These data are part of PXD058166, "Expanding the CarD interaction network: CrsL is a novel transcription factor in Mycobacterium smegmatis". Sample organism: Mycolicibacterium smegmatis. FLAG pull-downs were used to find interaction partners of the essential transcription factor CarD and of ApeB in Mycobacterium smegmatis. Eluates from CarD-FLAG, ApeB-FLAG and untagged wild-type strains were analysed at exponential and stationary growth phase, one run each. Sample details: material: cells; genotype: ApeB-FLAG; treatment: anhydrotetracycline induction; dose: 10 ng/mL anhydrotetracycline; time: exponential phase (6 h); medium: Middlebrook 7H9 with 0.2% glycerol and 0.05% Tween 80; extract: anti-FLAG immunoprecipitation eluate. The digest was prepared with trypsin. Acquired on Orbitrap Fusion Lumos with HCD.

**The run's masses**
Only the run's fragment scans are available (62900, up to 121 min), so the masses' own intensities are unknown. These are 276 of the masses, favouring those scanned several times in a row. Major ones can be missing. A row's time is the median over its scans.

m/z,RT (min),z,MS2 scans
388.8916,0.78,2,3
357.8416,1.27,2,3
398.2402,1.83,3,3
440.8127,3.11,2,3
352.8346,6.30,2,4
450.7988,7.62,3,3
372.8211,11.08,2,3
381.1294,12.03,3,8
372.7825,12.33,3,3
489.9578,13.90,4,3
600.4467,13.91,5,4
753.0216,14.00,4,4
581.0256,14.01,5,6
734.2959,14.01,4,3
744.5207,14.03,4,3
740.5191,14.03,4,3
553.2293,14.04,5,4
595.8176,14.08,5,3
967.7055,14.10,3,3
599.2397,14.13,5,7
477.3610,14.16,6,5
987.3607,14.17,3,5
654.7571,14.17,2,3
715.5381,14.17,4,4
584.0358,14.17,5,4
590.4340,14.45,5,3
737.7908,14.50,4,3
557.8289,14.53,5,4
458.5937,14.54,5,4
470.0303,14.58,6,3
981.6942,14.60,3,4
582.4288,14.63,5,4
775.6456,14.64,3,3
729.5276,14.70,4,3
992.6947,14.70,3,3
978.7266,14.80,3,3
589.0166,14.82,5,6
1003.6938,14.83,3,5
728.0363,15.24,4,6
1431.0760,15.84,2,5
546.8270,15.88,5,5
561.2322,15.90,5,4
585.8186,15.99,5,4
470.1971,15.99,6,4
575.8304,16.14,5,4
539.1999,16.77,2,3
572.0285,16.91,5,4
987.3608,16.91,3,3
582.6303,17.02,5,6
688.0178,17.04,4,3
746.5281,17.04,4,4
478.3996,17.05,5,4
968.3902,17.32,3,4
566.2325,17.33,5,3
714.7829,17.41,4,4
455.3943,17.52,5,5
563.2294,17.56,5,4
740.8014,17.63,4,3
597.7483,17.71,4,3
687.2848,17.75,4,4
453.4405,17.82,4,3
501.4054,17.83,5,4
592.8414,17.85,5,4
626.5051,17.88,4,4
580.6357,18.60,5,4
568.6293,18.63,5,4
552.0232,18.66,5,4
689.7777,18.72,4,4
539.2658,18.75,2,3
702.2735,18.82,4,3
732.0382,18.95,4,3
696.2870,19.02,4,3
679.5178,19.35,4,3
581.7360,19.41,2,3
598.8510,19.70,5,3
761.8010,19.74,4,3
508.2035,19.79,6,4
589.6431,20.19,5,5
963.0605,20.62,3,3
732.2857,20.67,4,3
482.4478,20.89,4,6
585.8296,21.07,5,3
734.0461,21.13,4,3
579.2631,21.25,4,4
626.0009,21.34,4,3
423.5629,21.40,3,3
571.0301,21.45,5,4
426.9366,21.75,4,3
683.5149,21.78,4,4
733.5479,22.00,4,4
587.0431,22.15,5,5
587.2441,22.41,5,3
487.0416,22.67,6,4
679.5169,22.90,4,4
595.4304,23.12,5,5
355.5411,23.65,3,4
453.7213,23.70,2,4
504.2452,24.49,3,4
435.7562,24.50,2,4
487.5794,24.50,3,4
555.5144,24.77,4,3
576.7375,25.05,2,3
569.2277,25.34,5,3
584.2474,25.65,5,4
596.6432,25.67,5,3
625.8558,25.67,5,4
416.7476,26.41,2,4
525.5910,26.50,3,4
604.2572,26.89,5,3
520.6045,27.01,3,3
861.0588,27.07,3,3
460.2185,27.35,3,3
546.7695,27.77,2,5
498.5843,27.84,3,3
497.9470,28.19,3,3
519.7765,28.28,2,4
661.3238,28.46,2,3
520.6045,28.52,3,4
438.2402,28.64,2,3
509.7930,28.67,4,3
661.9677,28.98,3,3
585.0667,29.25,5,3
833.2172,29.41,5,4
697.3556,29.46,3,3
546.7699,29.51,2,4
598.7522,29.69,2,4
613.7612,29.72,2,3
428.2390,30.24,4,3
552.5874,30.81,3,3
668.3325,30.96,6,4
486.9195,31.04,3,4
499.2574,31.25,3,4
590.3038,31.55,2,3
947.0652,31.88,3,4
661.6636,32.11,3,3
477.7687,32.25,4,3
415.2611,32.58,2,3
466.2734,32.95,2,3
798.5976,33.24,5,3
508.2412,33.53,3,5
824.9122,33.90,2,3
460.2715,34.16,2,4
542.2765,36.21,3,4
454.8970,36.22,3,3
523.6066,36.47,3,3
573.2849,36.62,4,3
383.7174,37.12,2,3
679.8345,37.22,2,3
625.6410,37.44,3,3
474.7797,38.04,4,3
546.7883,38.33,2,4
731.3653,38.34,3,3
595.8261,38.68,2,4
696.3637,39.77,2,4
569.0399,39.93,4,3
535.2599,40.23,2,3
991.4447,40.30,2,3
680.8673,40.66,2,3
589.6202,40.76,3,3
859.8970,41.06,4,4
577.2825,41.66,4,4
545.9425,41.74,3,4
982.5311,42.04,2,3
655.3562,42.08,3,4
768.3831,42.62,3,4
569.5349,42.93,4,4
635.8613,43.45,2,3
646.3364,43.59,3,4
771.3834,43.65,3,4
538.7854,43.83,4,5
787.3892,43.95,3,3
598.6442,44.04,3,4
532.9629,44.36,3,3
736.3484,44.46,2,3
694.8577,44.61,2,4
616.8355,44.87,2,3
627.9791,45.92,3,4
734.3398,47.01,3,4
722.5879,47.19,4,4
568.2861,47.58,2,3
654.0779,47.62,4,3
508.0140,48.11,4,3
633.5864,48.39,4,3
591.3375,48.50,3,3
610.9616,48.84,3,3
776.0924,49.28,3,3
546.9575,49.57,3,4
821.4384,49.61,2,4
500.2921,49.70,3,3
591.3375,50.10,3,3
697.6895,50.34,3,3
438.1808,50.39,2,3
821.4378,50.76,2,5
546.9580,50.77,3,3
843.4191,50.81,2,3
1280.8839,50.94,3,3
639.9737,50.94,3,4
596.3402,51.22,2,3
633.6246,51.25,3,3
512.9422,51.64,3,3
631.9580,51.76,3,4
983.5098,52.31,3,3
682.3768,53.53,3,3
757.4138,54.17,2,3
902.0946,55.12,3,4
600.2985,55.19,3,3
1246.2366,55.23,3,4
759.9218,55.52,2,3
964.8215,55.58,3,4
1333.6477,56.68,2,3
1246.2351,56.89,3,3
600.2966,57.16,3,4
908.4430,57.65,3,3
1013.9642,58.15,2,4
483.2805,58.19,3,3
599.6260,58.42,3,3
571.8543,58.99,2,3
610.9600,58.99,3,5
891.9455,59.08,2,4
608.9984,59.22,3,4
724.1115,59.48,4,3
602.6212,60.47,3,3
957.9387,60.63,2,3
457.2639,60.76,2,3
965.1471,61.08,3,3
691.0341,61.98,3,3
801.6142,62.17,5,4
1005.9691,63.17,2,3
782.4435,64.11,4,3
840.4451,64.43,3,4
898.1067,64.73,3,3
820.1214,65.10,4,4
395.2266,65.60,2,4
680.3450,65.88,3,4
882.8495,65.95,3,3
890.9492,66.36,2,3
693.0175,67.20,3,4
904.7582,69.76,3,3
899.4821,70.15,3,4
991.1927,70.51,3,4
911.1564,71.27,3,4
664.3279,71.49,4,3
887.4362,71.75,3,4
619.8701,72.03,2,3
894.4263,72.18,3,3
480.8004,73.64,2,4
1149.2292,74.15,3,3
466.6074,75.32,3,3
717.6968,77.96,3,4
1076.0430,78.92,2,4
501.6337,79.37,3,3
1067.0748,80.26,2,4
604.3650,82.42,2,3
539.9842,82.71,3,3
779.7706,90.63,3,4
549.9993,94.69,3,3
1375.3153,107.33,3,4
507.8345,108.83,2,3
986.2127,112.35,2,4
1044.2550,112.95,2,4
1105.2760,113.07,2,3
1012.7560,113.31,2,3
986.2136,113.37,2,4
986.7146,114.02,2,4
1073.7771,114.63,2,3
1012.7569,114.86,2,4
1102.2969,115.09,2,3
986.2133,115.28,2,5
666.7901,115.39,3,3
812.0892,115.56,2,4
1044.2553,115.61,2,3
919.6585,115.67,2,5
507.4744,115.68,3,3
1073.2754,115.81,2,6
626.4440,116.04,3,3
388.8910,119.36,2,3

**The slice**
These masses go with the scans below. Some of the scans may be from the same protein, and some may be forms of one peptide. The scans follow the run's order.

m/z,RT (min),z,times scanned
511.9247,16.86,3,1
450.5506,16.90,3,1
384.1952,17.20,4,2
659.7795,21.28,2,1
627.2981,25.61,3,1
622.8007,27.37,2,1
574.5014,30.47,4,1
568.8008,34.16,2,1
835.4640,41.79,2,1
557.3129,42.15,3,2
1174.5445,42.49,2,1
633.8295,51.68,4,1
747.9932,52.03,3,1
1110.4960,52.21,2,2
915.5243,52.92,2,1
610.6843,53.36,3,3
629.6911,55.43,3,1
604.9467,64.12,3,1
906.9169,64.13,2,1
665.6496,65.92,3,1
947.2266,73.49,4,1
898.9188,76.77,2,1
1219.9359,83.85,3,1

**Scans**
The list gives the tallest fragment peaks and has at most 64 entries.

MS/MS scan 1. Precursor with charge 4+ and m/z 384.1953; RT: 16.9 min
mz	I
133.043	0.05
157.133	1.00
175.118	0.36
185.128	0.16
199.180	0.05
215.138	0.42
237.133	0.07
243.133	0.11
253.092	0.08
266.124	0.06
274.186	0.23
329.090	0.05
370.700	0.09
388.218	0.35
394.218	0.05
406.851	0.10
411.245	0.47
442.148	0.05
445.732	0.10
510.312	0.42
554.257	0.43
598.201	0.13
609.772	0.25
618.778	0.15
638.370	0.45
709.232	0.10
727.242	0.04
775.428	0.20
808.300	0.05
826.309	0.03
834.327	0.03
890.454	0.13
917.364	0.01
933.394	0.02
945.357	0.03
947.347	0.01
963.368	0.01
ID: AILEGC(cam)DHQVHVR
How sure: near certain
Other candidates: nothing close
Fragment assignments: Imm-C(cam) at 133.043, a2 at 157.133, y1 at 175.118, b2 at 185.128, int LE-CO at 215.138, int VH at 237.133, int LE at 243.133, int DH at 253.092, int HQ at 266.124, y2 at 274.186, y6^2 at 388.218, y3-NH3 at 394.218, y3 at 411.245, y7^2 at 445.732, y4 at 510.312, y9^2 at 554.257, y10-H2O^2 at 609.772, y10^2 at 618.778, y5 at 638.370, y6 at 775.428, y7 at 890.454

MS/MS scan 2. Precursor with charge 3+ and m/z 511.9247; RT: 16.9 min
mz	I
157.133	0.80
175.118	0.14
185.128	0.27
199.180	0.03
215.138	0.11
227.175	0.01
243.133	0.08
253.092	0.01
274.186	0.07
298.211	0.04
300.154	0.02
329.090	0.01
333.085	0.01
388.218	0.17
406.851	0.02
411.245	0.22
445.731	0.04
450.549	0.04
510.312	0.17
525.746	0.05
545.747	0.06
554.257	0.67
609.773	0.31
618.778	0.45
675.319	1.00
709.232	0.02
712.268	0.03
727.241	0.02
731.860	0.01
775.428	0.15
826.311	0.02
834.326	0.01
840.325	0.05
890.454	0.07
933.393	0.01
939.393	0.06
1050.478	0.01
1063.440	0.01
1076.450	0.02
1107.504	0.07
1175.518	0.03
Same neutral mass as scan 1, in a different charge state and at about the same time. The peaks in common include scan 1's y3, y4, y6, y6^2, y7, y7^2, y9^2 and y10^2.
ID: AILEGC(cam)DHQVHVR
How sure: near certain
Other candidates: nothing close
Fragment assignments: a2 at 157.133, y1 at 175.118, b2 at 185.128, int IL-CO at 199.180, int LE-CO at 215.138, int IL at 227.175, int LE at 243.133, int DH at 253.092, y2 at 274.186, b3 at 298.211, int LEG at 300.154, int GC(cam)D at 333.085, y6^2 at 388.218, y3 at 411.245, y7^2 at 445.731, y11^3 at 450.549, y4 at 510.312, y8^2 at 525.746, y9-NH3^2 at 545.747, y9^2 at 554.257, y10-H2O^2 at 609.773, y10^2 at 618.778, y11^2 at 675.319, y12^2 at 731.860, y6 at 775.428, y7 at 890.454, y8 at 1050.478, y9 at 1107.504

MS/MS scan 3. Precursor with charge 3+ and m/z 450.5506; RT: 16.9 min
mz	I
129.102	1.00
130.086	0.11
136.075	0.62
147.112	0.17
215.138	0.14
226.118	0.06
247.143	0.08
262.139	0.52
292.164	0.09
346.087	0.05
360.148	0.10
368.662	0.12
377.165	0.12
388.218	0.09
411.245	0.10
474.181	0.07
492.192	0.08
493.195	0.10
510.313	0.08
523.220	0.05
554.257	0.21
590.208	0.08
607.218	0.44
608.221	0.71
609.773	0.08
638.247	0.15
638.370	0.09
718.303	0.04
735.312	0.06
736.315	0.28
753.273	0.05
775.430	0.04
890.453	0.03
Relative to scan 1, this peptide measures about 184.12 Da lighter. Recurring here: that scan's y3, y4, y5, y6, y6^2, y7 and y9^2.
ID: LEGC(cam)DHQVHVR
How sure: very likely
Other candidates: nothing close
Fragment assignments: a2 at 215.138, y6^2 at 388.218, y3 at 411.245, y4 at 510.313, y9^2 at 554.257, y10-H2O^2 at 609.773, y5 at 638.370, y6 at 775.430, y7 at 890.453

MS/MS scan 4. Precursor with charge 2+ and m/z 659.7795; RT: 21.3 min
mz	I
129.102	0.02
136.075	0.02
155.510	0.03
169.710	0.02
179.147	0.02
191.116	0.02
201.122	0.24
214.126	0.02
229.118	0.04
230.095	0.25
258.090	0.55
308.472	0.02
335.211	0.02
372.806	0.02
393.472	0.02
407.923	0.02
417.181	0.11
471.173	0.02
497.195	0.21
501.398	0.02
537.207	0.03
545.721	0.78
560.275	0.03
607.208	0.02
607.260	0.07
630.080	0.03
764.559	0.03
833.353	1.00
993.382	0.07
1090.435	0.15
ID: DIPC(cam)PEC(cam)NGTR
How sure: very likely
Other candidates: nothing close
Fragment assignments: a2 at 201.122, b2 at 229.118, int PC(cam)-CO at 230.095, int PC(cam) at 258.090, y7^2 at 417.181, y8^2 at 497.195, y9-NH3^2 at 537.207, y9^2 at 545.721, y5 at 607.260, y7 at 833.353, y8 at 993.382, y9 at 1090.435

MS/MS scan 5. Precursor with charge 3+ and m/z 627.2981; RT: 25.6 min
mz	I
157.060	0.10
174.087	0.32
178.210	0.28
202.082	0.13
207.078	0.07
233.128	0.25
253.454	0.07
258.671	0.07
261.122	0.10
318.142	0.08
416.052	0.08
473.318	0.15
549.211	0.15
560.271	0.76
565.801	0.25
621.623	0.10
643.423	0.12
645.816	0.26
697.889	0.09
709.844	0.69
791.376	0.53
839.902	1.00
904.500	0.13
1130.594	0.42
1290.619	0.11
ID: NSPYGAC(cam)PEC(cam)TGLGIRK
How sure: near certain
Other candidates: nothing close
Fragment assignments: a2 at 174.087, b2 at 202.082, int PY-CO at 233.128, int PY at 261.122, int PYG at 318.142, y4 at 473.318, int PYGAC(cam) at 549.211, y15^3 at 560.271, y10^2 at 565.801, parent-NH3^3 at 621.623, y6 at 643.423, y11^2 at 645.816, y13^2 at 709.844, y14^2 at 791.376, y15^2 at 839.902, y8 at 904.500, y10 at 1130.594, y11 at 1290.619

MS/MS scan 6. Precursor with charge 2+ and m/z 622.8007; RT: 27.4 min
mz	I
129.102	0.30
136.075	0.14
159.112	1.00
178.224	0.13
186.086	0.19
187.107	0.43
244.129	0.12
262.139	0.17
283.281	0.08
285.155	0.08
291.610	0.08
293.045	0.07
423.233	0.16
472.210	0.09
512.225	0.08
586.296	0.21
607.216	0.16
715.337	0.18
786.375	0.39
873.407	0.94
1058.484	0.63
ID: SVGQSAEYFTR
How sure: near certain
Other candidates: nothing close
Fragment assignments: Imm-Y at 136.075, a2 at 159.112, int GQ at 186.086, b2 at 187.107, b3 at 244.129, int VGQ at 285.155, y3 at 423.233, y4 at 586.296, y5 at 715.337, y6 at 786.375, y7 at 873.407, y9 at 1058.484

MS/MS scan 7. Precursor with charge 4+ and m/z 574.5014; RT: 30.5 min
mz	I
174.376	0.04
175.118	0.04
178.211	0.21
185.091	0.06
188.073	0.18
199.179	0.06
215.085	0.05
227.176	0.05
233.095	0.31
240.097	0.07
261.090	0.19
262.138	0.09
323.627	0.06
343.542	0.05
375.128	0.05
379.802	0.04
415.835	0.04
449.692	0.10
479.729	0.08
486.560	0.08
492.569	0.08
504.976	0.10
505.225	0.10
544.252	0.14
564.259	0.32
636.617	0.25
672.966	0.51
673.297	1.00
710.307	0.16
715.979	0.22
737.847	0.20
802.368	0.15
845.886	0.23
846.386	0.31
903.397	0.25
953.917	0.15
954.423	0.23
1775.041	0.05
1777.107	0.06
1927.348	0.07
ID: MEQTDSEQMKERYEGFMR
How sure: near certain
Other candidates: nothing close
Fragment assignments: y1 at 175.118, a2 at 233.095, b2 at 261.090, y7^2 at 479.729, y8^2 at 544.252, y13^3 at 564.259, y11^2 at 737.847, y13^2 at 845.886, y13^2 13C at 846.386, y14^2 at 903.397, y15^2 at 953.917, y15^2 13C at 954.423

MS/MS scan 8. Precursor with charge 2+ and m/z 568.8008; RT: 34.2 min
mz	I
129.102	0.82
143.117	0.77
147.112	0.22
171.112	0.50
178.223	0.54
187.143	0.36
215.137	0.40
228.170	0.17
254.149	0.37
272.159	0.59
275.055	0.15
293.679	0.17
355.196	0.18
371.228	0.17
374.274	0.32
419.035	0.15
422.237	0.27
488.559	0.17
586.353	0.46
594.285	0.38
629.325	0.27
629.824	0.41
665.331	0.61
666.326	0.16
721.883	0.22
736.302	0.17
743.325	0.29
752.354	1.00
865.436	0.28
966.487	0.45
ID: AVTLSAGDFGAK
How sure: near certain
Other candidates: nothing close
Fragment assignments: y1-H2O at 129.102, a2 at 143.117, y1 at 147.112, b2 at 171.112, int TL-CO at 187.143, int TL at 215.137, b3-H2O at 254.149, b3 at 272.159, y4 at 422.237, y6 at 594.285, y8 at 752.354, y9 at 865.436, y10 at 966.487

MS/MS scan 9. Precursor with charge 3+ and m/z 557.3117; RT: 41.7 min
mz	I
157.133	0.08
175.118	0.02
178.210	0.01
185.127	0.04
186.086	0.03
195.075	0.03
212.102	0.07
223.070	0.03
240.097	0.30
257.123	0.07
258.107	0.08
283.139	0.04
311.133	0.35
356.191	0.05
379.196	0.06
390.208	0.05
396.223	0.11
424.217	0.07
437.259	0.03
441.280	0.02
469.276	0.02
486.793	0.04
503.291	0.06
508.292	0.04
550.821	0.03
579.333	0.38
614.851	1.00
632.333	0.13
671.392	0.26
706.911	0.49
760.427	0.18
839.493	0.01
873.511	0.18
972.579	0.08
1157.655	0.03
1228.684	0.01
ID: EQAIAGQVLKEIQSR
How sure: near certain
Other candidates: nothing close
Fragment assignments: int AI-CO at 157.133, y1 at 175.118, int AI at 185.127, int GQ at 186.086, b2-H2O at 240.097, int AGQ at 257.123, b2 at 258.107, b3-H2O at 311.133, int AGQV at 356.191, y3 at 390.208, b4-H2O at 424.217, y7^2 at 437.259, y8^2 at 486.793, y4 at 503.291, y9^2 at 550.821, y10^2 at 579.333, y11^2 at 614.851, y5 at 632.333, y12^2 at 671.392, y13^2 at 706.911, y6 at 760.427, y7 at 873.511, y8 at 972.579, y10 at 1157.655, y11 at 1228.684

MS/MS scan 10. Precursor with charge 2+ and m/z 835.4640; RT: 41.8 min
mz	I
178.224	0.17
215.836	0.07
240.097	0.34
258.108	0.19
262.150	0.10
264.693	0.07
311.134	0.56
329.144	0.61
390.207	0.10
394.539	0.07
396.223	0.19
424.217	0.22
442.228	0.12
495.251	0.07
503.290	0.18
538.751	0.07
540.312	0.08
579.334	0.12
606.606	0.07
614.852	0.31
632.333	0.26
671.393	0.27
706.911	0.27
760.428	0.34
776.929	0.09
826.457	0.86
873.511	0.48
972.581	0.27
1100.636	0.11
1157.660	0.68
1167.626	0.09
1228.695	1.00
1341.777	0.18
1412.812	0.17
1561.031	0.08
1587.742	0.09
The same neutral mass as scan 9, at another charge and at about the same time. The peaks in common include scan 9's y7, y8, y10, y10^2, y11, y11^2, y12^2 and y13^2.
ID: EQAIAGQVLKEIQSR
How sure: near certain
Other candidates: nothing close
Fragment assignments: b2-H2O at 240.097, b2 at 258.108, y2 at 262.150, b3-H2O at 311.134, b3 at 329.144, y3 at 390.207, b4-H2O at 424.217, b4 at 442.228, b5-H2O at 495.251, y4 at 503.290, y10^2 at 579.334, y11^2 at 614.852, y5 at 632.333, y12^2 at 671.393, y13^2 at 706.911, y6 at 760.428, parent-H2O^2 at 826.457, y7 at 873.511, y8 at 972.581, y9 at 1100.636, y10 at 1157.660, b11 at 1167.626, y11 at 1228.695, y12 at 1341.777, y13 at 1412.812

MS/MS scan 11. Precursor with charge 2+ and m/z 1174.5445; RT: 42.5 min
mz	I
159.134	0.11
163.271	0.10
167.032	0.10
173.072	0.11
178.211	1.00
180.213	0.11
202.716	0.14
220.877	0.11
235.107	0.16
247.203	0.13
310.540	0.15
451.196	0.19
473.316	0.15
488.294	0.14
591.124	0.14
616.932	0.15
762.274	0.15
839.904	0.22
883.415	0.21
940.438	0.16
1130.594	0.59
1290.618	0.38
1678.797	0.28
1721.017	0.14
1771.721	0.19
Compared with scan 5, this peptide measures about 468.20 Da heavier. Recurring here: scan 5's y4, y10, y11 and y15^2.
ID: SFSFNSPYGAC(cam)PEC(cam)TGLGIRK
How sure: very likely
Other candidates: nothing close
Fragment assignments: b2 at 235.107, b4-H2O at 451.196, y4 at 473.316, y15^2 at 839.904, y16^2 at 883.415, y17^2 at 940.438, y10 at 1130.594, y11 at 1290.618, y15 at 1678.797

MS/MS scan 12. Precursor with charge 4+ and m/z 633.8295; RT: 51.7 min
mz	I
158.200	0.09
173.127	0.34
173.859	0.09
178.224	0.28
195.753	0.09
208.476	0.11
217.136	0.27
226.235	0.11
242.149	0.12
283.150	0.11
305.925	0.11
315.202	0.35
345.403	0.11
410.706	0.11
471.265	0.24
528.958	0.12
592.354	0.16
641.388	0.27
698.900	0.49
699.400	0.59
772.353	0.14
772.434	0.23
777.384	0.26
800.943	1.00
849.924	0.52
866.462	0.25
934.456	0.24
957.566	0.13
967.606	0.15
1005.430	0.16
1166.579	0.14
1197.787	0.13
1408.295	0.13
ID: MLAGLGEEMGFDVNTPWKKLPAK
How sure: very likely
Other candidates: nothing close
Fragment assignments: a2 at 217.136, int LAG at 242.149, y3 at 315.202, y11^2 at 641.388, y12^2 at 698.900, y12^2 13C at 699.400, y13^2 at 772.434, y14^2 at 800.943, y15^2 at 866.462, y8 at 967.606

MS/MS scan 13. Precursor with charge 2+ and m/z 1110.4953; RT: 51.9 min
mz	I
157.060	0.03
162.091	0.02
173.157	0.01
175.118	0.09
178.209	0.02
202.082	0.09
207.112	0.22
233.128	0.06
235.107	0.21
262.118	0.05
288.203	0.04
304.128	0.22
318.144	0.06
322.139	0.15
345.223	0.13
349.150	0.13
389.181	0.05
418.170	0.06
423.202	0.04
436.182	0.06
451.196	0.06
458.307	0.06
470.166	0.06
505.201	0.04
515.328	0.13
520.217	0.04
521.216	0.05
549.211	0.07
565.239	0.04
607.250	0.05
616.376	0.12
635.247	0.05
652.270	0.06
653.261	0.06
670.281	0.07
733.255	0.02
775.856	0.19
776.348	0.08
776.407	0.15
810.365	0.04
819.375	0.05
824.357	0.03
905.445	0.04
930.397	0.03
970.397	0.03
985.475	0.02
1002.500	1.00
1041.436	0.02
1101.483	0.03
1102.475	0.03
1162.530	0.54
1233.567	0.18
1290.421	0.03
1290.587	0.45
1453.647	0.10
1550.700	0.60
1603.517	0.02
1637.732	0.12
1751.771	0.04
Relative to scan 11, this peptide measures about 128.10 Da lighter. Recurring here: that scan's b2. Moved by the same mass, divided by the ion's charge: that scan's y4 to 345.223 (y3 here), y10 to 1002.500 (y9 here), y11 to 1162.530 (y10 here), y15 to 1550.700 (y14 here), y15^2 to 775.856 (y14^2 here).
ID: SFSFNSPYGAC(cam)PEC(cam)TGLGIR
How sure: near certain
Other candidates: nothing close
Fragment assignments: y1 at 175.118, int NS at 202.082, a2 at 207.112, b2 at 235.107, int FN at 262.118, y2 at 288.203, b3-H2O at 304.128, int PYG at 318.144, b3 at 322.139, y3 at 345.223, int SFN at 349.150, int PYGA at 389.181, int SFNS at 436.182, b4-H2O at 451.196, y4 at 458.307, y5 at 515.328, int PYGAC(cam) at 549.211, b5-H2O at 565.239, y6 at 616.376, b6-H2O at 652.270, b6 at 670.281, y14^2 at 775.856, y7 at 776.407, y15-H2O^2 at 810.365, y15^2 at 819.375, y8 at 905.445, b8 at 930.397, b9-NH3 at 970.397, y9-NH3 at 985.475, y9 at 1002.500, b10-NH3 at 1041.436, parent-H2O^2 at 1101.483, y10 at 1162.530, y11 at 1233.567, y12 at 1290.587, y13 at 1453.647, y14 at 1550.700, y15 at 1637.732, y16 at 1751.771

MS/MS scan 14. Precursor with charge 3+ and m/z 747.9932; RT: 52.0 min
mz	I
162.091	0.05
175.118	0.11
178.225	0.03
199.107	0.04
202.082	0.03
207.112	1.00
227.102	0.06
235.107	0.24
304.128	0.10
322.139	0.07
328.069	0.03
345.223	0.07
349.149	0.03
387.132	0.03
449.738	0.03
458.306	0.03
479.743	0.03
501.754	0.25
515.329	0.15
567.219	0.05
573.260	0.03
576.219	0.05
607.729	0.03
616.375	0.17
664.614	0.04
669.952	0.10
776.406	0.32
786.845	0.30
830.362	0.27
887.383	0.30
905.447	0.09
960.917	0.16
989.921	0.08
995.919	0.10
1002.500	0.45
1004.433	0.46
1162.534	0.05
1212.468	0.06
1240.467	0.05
ID: no reliable match

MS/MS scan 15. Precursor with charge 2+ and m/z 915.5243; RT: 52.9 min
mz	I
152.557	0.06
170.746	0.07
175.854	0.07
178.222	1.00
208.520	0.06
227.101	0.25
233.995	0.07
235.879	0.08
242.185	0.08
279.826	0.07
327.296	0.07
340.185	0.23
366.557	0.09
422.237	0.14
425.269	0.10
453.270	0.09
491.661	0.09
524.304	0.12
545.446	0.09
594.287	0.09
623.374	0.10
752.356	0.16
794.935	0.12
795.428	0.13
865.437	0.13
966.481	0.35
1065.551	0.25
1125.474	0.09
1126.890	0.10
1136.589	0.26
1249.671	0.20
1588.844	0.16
Relative to scan 8, this peptide measures about 693.45 Da heavier. The peaks in common include that scan's y4, y6, y8, y9 and y10.
ID: LKPEILAVTLSAGDFGAK
How sure: near certain
Other candidates: nothing close
Fragment assignments: b2 at 242.185, int PEI at 340.185, y4 at 422.237, int PEIL at 453.270, int PEILA at 524.304, y6 at 594.287, int PEILAV at 623.374, y8 at 752.356, y16^2 at 794.935, y9 at 865.437, y10 at 966.481, y11 at 1065.551, y12 at 1136.589, y13 at 1249.671, y16 at 1588.844

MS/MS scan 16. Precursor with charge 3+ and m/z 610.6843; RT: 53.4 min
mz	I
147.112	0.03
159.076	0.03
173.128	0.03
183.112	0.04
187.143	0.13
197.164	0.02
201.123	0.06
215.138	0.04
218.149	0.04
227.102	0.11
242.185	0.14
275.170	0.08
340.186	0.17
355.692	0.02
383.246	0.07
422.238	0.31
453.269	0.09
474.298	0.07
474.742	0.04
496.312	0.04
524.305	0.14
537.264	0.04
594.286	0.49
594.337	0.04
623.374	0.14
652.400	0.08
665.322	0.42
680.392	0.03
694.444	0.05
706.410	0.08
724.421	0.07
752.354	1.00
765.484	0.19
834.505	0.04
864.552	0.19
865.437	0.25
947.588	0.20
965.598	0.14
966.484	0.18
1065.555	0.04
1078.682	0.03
The same neutral mass as scan 15, at another charge and at about the same time. Recurring here: that scan's b2, y4, y6, y8, y9, y10 and y11.
ID: LKPEILAVTLSAGDFGAK
How sure: near certain
Other candidates: nothing close
Fragment assignments: y1 at 147.112, int SA at 159.076, int TL-CO at 187.143, y2-NH3 at 201.123, int TL at 215.138, y2 at 218.149, int PE at 227.102, b2 at 242.185, y3 at 275.170, int PEI at 340.186, b7^2 at 383.246, y4 at 422.238, int PEIL at 453.269, b9-H2O^2 at 474.298, y10-H2O^2 at 474.742, int PEILA at 524.305, y5 at 537.264, y6 at 594.286, int PEILAV at 623.374, y7 at 665.322, b6 at 694.444, y8 at 752.354, b7 at 765.484, b8 at 864.552, y9 at 865.437, b9-H2O at 947.588, b9 at 965.598, y10 at 966.484, y11 at 1065.555, b10 at 1078.682

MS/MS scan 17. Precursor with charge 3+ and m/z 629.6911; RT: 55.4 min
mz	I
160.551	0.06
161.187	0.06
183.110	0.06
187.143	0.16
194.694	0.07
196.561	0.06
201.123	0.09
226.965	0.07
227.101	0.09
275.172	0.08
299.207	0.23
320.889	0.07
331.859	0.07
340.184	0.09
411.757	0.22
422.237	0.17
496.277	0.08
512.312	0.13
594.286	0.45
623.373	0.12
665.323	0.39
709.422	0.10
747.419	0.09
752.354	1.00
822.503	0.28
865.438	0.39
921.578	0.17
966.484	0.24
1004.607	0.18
ID: LK(cam)PEILAVTLSAGDFGAK
How sure: long shot
Other candidates: (cam)-LKPEILAVTLSAGDFGAK [long shot]
Fragment assignments for the leading candidate: y2-NH3 at 201.123, int PE at 227.101, y3 at 275.172, b2 at 299.207, int PEI at 340.184, b7^2 at 411.757, y4 at 422.237, y6 at 594.286, int PEILAV at 623.373, y7 at 665.323, y8 at 752.354, b7 at 822.503, y9 at 865.438, b8 at 921.578, y10 at 966.484, b9-H2O at 1004.607

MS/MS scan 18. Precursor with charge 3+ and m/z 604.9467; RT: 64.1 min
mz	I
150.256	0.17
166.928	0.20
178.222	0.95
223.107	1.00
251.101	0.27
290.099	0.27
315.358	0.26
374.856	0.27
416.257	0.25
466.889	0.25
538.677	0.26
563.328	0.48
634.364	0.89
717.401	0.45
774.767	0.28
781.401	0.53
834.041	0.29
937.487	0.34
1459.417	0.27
ID: SYYADFEGVM(ox)AFLQR
How sure: very likely
Other candidates: nothing close
Fragment assignments: a2 at 223.107, b2 at 251.101, y3 at 416.257, y4 at 563.328, y5 at 634.364, y6-CH4SO at 717.401, y6 at 781.401, y8 at 937.487

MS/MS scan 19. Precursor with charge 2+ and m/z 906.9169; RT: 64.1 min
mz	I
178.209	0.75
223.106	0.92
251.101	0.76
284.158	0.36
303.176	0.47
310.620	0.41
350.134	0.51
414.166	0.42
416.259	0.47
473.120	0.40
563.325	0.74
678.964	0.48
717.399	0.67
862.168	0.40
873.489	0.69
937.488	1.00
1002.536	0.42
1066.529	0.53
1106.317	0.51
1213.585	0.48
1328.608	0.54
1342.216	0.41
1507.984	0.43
Same neutral mass as scan 18, in a different charge state and at about the same time. The peaks in common include that scan's b2, y3, y4 and y8.
ID: SYYADFEGVM(ox)AFLQR
How sure: near certain
Other candidates: nothing close
Fragment assignments: a2 at 223.106, b2 at 251.101, y2 at 303.176, int YAD at 350.134, b3 at 414.166, y3 at 416.259, y4 at 563.325, y6-CH4SO at 717.399, y8-CH4SO at 873.489, y8 at 937.488, y9-CH4SO at 1002.536, y9 at 1066.529

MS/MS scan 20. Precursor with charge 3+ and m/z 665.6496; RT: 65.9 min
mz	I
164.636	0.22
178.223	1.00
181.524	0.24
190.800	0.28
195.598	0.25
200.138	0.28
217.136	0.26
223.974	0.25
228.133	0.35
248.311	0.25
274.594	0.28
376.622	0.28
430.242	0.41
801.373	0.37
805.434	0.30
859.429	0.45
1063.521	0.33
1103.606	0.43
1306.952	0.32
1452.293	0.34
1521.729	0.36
ID: MLAGLGEEMGFDVNTPWK
How sure: toss-up
Other candidates: nothing close
Fragment assignments: a2 at 217.136, int GLG at 228.133, y3 at 430.242, b8 at 801.373, y7 at 859.429, y9 at 1063.521

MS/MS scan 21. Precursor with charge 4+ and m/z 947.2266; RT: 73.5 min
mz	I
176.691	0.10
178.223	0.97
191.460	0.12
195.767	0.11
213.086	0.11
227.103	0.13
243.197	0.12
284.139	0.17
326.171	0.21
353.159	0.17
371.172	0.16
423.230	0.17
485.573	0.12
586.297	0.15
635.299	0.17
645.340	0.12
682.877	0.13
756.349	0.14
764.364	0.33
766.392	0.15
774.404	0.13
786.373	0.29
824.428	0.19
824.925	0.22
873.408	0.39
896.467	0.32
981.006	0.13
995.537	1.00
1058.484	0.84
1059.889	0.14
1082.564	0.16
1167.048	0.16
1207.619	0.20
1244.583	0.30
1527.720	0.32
Against scan 6, the neutral mass is about 2541.29 Da heavier. Recurring here: scan 6's y3, y4, y6, y7 and y9.
ID: KEVDPDLVVPDPELTLAEGAVAPWSVGQSAEYFTR
How sure: very likely
Other candidates: nothing close
Fragment assignments: int DP at 213.086, int PE at 227.103, int PW at 284.139, int PDL at 326.171, int PWS-H2O at 353.159, int PWS at 371.172, y3 at 423.230, y4 at 586.297, y13^2 at 764.364, y6 at 786.373, b15^2 at 824.428, b15^2 13C at 824.925, y7 at 873.408, b8 at 896.467, b18^2 at 981.006, b9 at 995.537, y9 at 1058.484, b11 at 1207.619, y11 at 1244.583, y13 at 1527.720

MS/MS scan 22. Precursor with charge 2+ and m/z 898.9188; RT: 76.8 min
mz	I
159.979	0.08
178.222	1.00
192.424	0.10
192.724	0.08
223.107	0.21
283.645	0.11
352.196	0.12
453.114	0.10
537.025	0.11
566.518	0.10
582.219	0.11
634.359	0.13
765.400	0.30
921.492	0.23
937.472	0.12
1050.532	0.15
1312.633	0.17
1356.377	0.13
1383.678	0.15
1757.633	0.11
Relative to scan 18, the neutral mass is about 16.00 Da lighter. Recurring here: scan 18's y5. Moved by the same mass: scan 18's y6 to 765.400, y8 to 921.492.
ID: SYYADFEGVMAFLQR
How sure: very likely
Other candidates: nothing close
Fragment assignments: a2 at 223.107, b5-H2O at 582.219, y5 at 634.359, y6 at 765.400, y8 at 921.492, y9 at 1050.532, y11 at 1312.633, y12 at 1383.678

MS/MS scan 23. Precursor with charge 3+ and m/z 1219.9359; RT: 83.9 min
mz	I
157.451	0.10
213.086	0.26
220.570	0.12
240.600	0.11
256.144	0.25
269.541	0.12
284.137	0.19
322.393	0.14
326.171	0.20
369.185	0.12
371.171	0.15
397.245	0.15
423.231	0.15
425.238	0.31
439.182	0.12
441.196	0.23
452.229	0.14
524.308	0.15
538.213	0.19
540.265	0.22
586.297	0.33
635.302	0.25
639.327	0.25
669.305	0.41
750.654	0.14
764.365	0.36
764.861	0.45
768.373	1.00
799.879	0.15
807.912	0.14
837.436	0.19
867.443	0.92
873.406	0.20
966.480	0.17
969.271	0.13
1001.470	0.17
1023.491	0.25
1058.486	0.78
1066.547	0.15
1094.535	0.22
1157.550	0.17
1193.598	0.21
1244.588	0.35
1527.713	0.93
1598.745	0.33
Relative to scan 21, this peptide measures about 128.09 Da lighter. Shared peaks include scan 21's y3, y4, y7, y9, y11, y13 and y13^2. Moved by the same mass: that scan's b8 to 768.373 (b7 here), b9 to 867.443 (b8 here).
ID: EVDPDLVVPDPELTLAEGAVAPWSVGQSAEYFTR
How sure: very likely
Other candidates: nothing close
Fragment assignments: int DP at 213.086, int PW-CO at 256.144, int PW at 284.137, int PDL at 326.171, int PWS at 371.171, y3 at 423.231, int PDLV at 425.238, int PDPE at 439.182, b4 at 441.196, int PDLVV at 524.308, b5-H2O at 538.213, y4 at 586.297, b6 at 669.305, y13^2 at 764.365, y13^2 13C at 764.861, b7 at 768.373, y14^2 at 799.879, b8 at 867.443, y7 at 873.406, y8 at 1001.470, y9 at 1058.486, y10 at 1157.550, y11 at 1244.588, y13 at 1527.713, y14 at 1598.745

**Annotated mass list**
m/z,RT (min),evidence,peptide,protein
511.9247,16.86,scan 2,AILEGC(cam)DHQVHVR,uvrA
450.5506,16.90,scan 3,LEGC(cam)DHQVHVR,uvrA
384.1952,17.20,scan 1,AILEGC(cam)DHQVHVR,uvrA
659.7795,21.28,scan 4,DIPC(cam)PEC(cam)NGTR,uvrA
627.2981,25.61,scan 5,NSPYGAC(cam)PEC(cam)TGLGIRK,uvrA
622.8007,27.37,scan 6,SVGQSAEYFTR,uvrA
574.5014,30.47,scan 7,MEQTDSEQMKERYEGFMR,uvrA
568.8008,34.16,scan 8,AVTLSAGDFGAK,uvrA
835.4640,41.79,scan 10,EQAIAGQVLKEIQSR,uvrA
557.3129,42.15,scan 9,EQAIAGQVLKEIQSR,uvrA
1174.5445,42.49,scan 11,SFSFNSPYGAC(cam)PEC(cam)TGLGIRK,uvrA
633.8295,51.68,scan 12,MLAGLGEEMGFDVNTPWKKLPAK,uvrA
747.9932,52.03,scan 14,not assigned,-
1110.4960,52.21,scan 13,SFSFNSPYGAC(cam)PEC(cam)TGLGIR,uvrA
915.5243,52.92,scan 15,LKPEILAVTLSAGDFGAK,uvrA
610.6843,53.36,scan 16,LKPEILAVTLSAGDFGAK,uvrA
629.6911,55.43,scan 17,LK(cam)PEILAVTLSAGDFGAK (only a guess),"uvrA, if the peptide is right"
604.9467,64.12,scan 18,SYYADFEGVM(ox)AFLQR,uvrA
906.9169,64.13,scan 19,SYYADFEGVM(ox)AFLQR,uvrA
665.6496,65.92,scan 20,MLAGLGEEMGFDVNTPWK (uncertain),"uvrA, if the peptide is right"
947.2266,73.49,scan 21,KEVDPDLVVPDPELTLAEGAVAPWSVGQSAEYFTR,uvrA
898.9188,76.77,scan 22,SYYADFEGVMAFLQR,uvrA
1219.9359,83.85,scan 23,EVDPDLVVPDPELTLAEGAVAPWSVGQSAEYFTR,uvrA

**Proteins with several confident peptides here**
- Scans 1, 2, 3, 4, 5, 6, 7, 8, 9, 10, 11, 12, 13, 15, 16, 18, 19, 21, 22 and 23: 15 peptides of UvrABC system protein A (uvrA, A0QYW4). These scans cover residues 272-349, 353-365, 375-389, 391-437 and 463-477 of its 964 residues. Scans 17 and 20 may belong here too.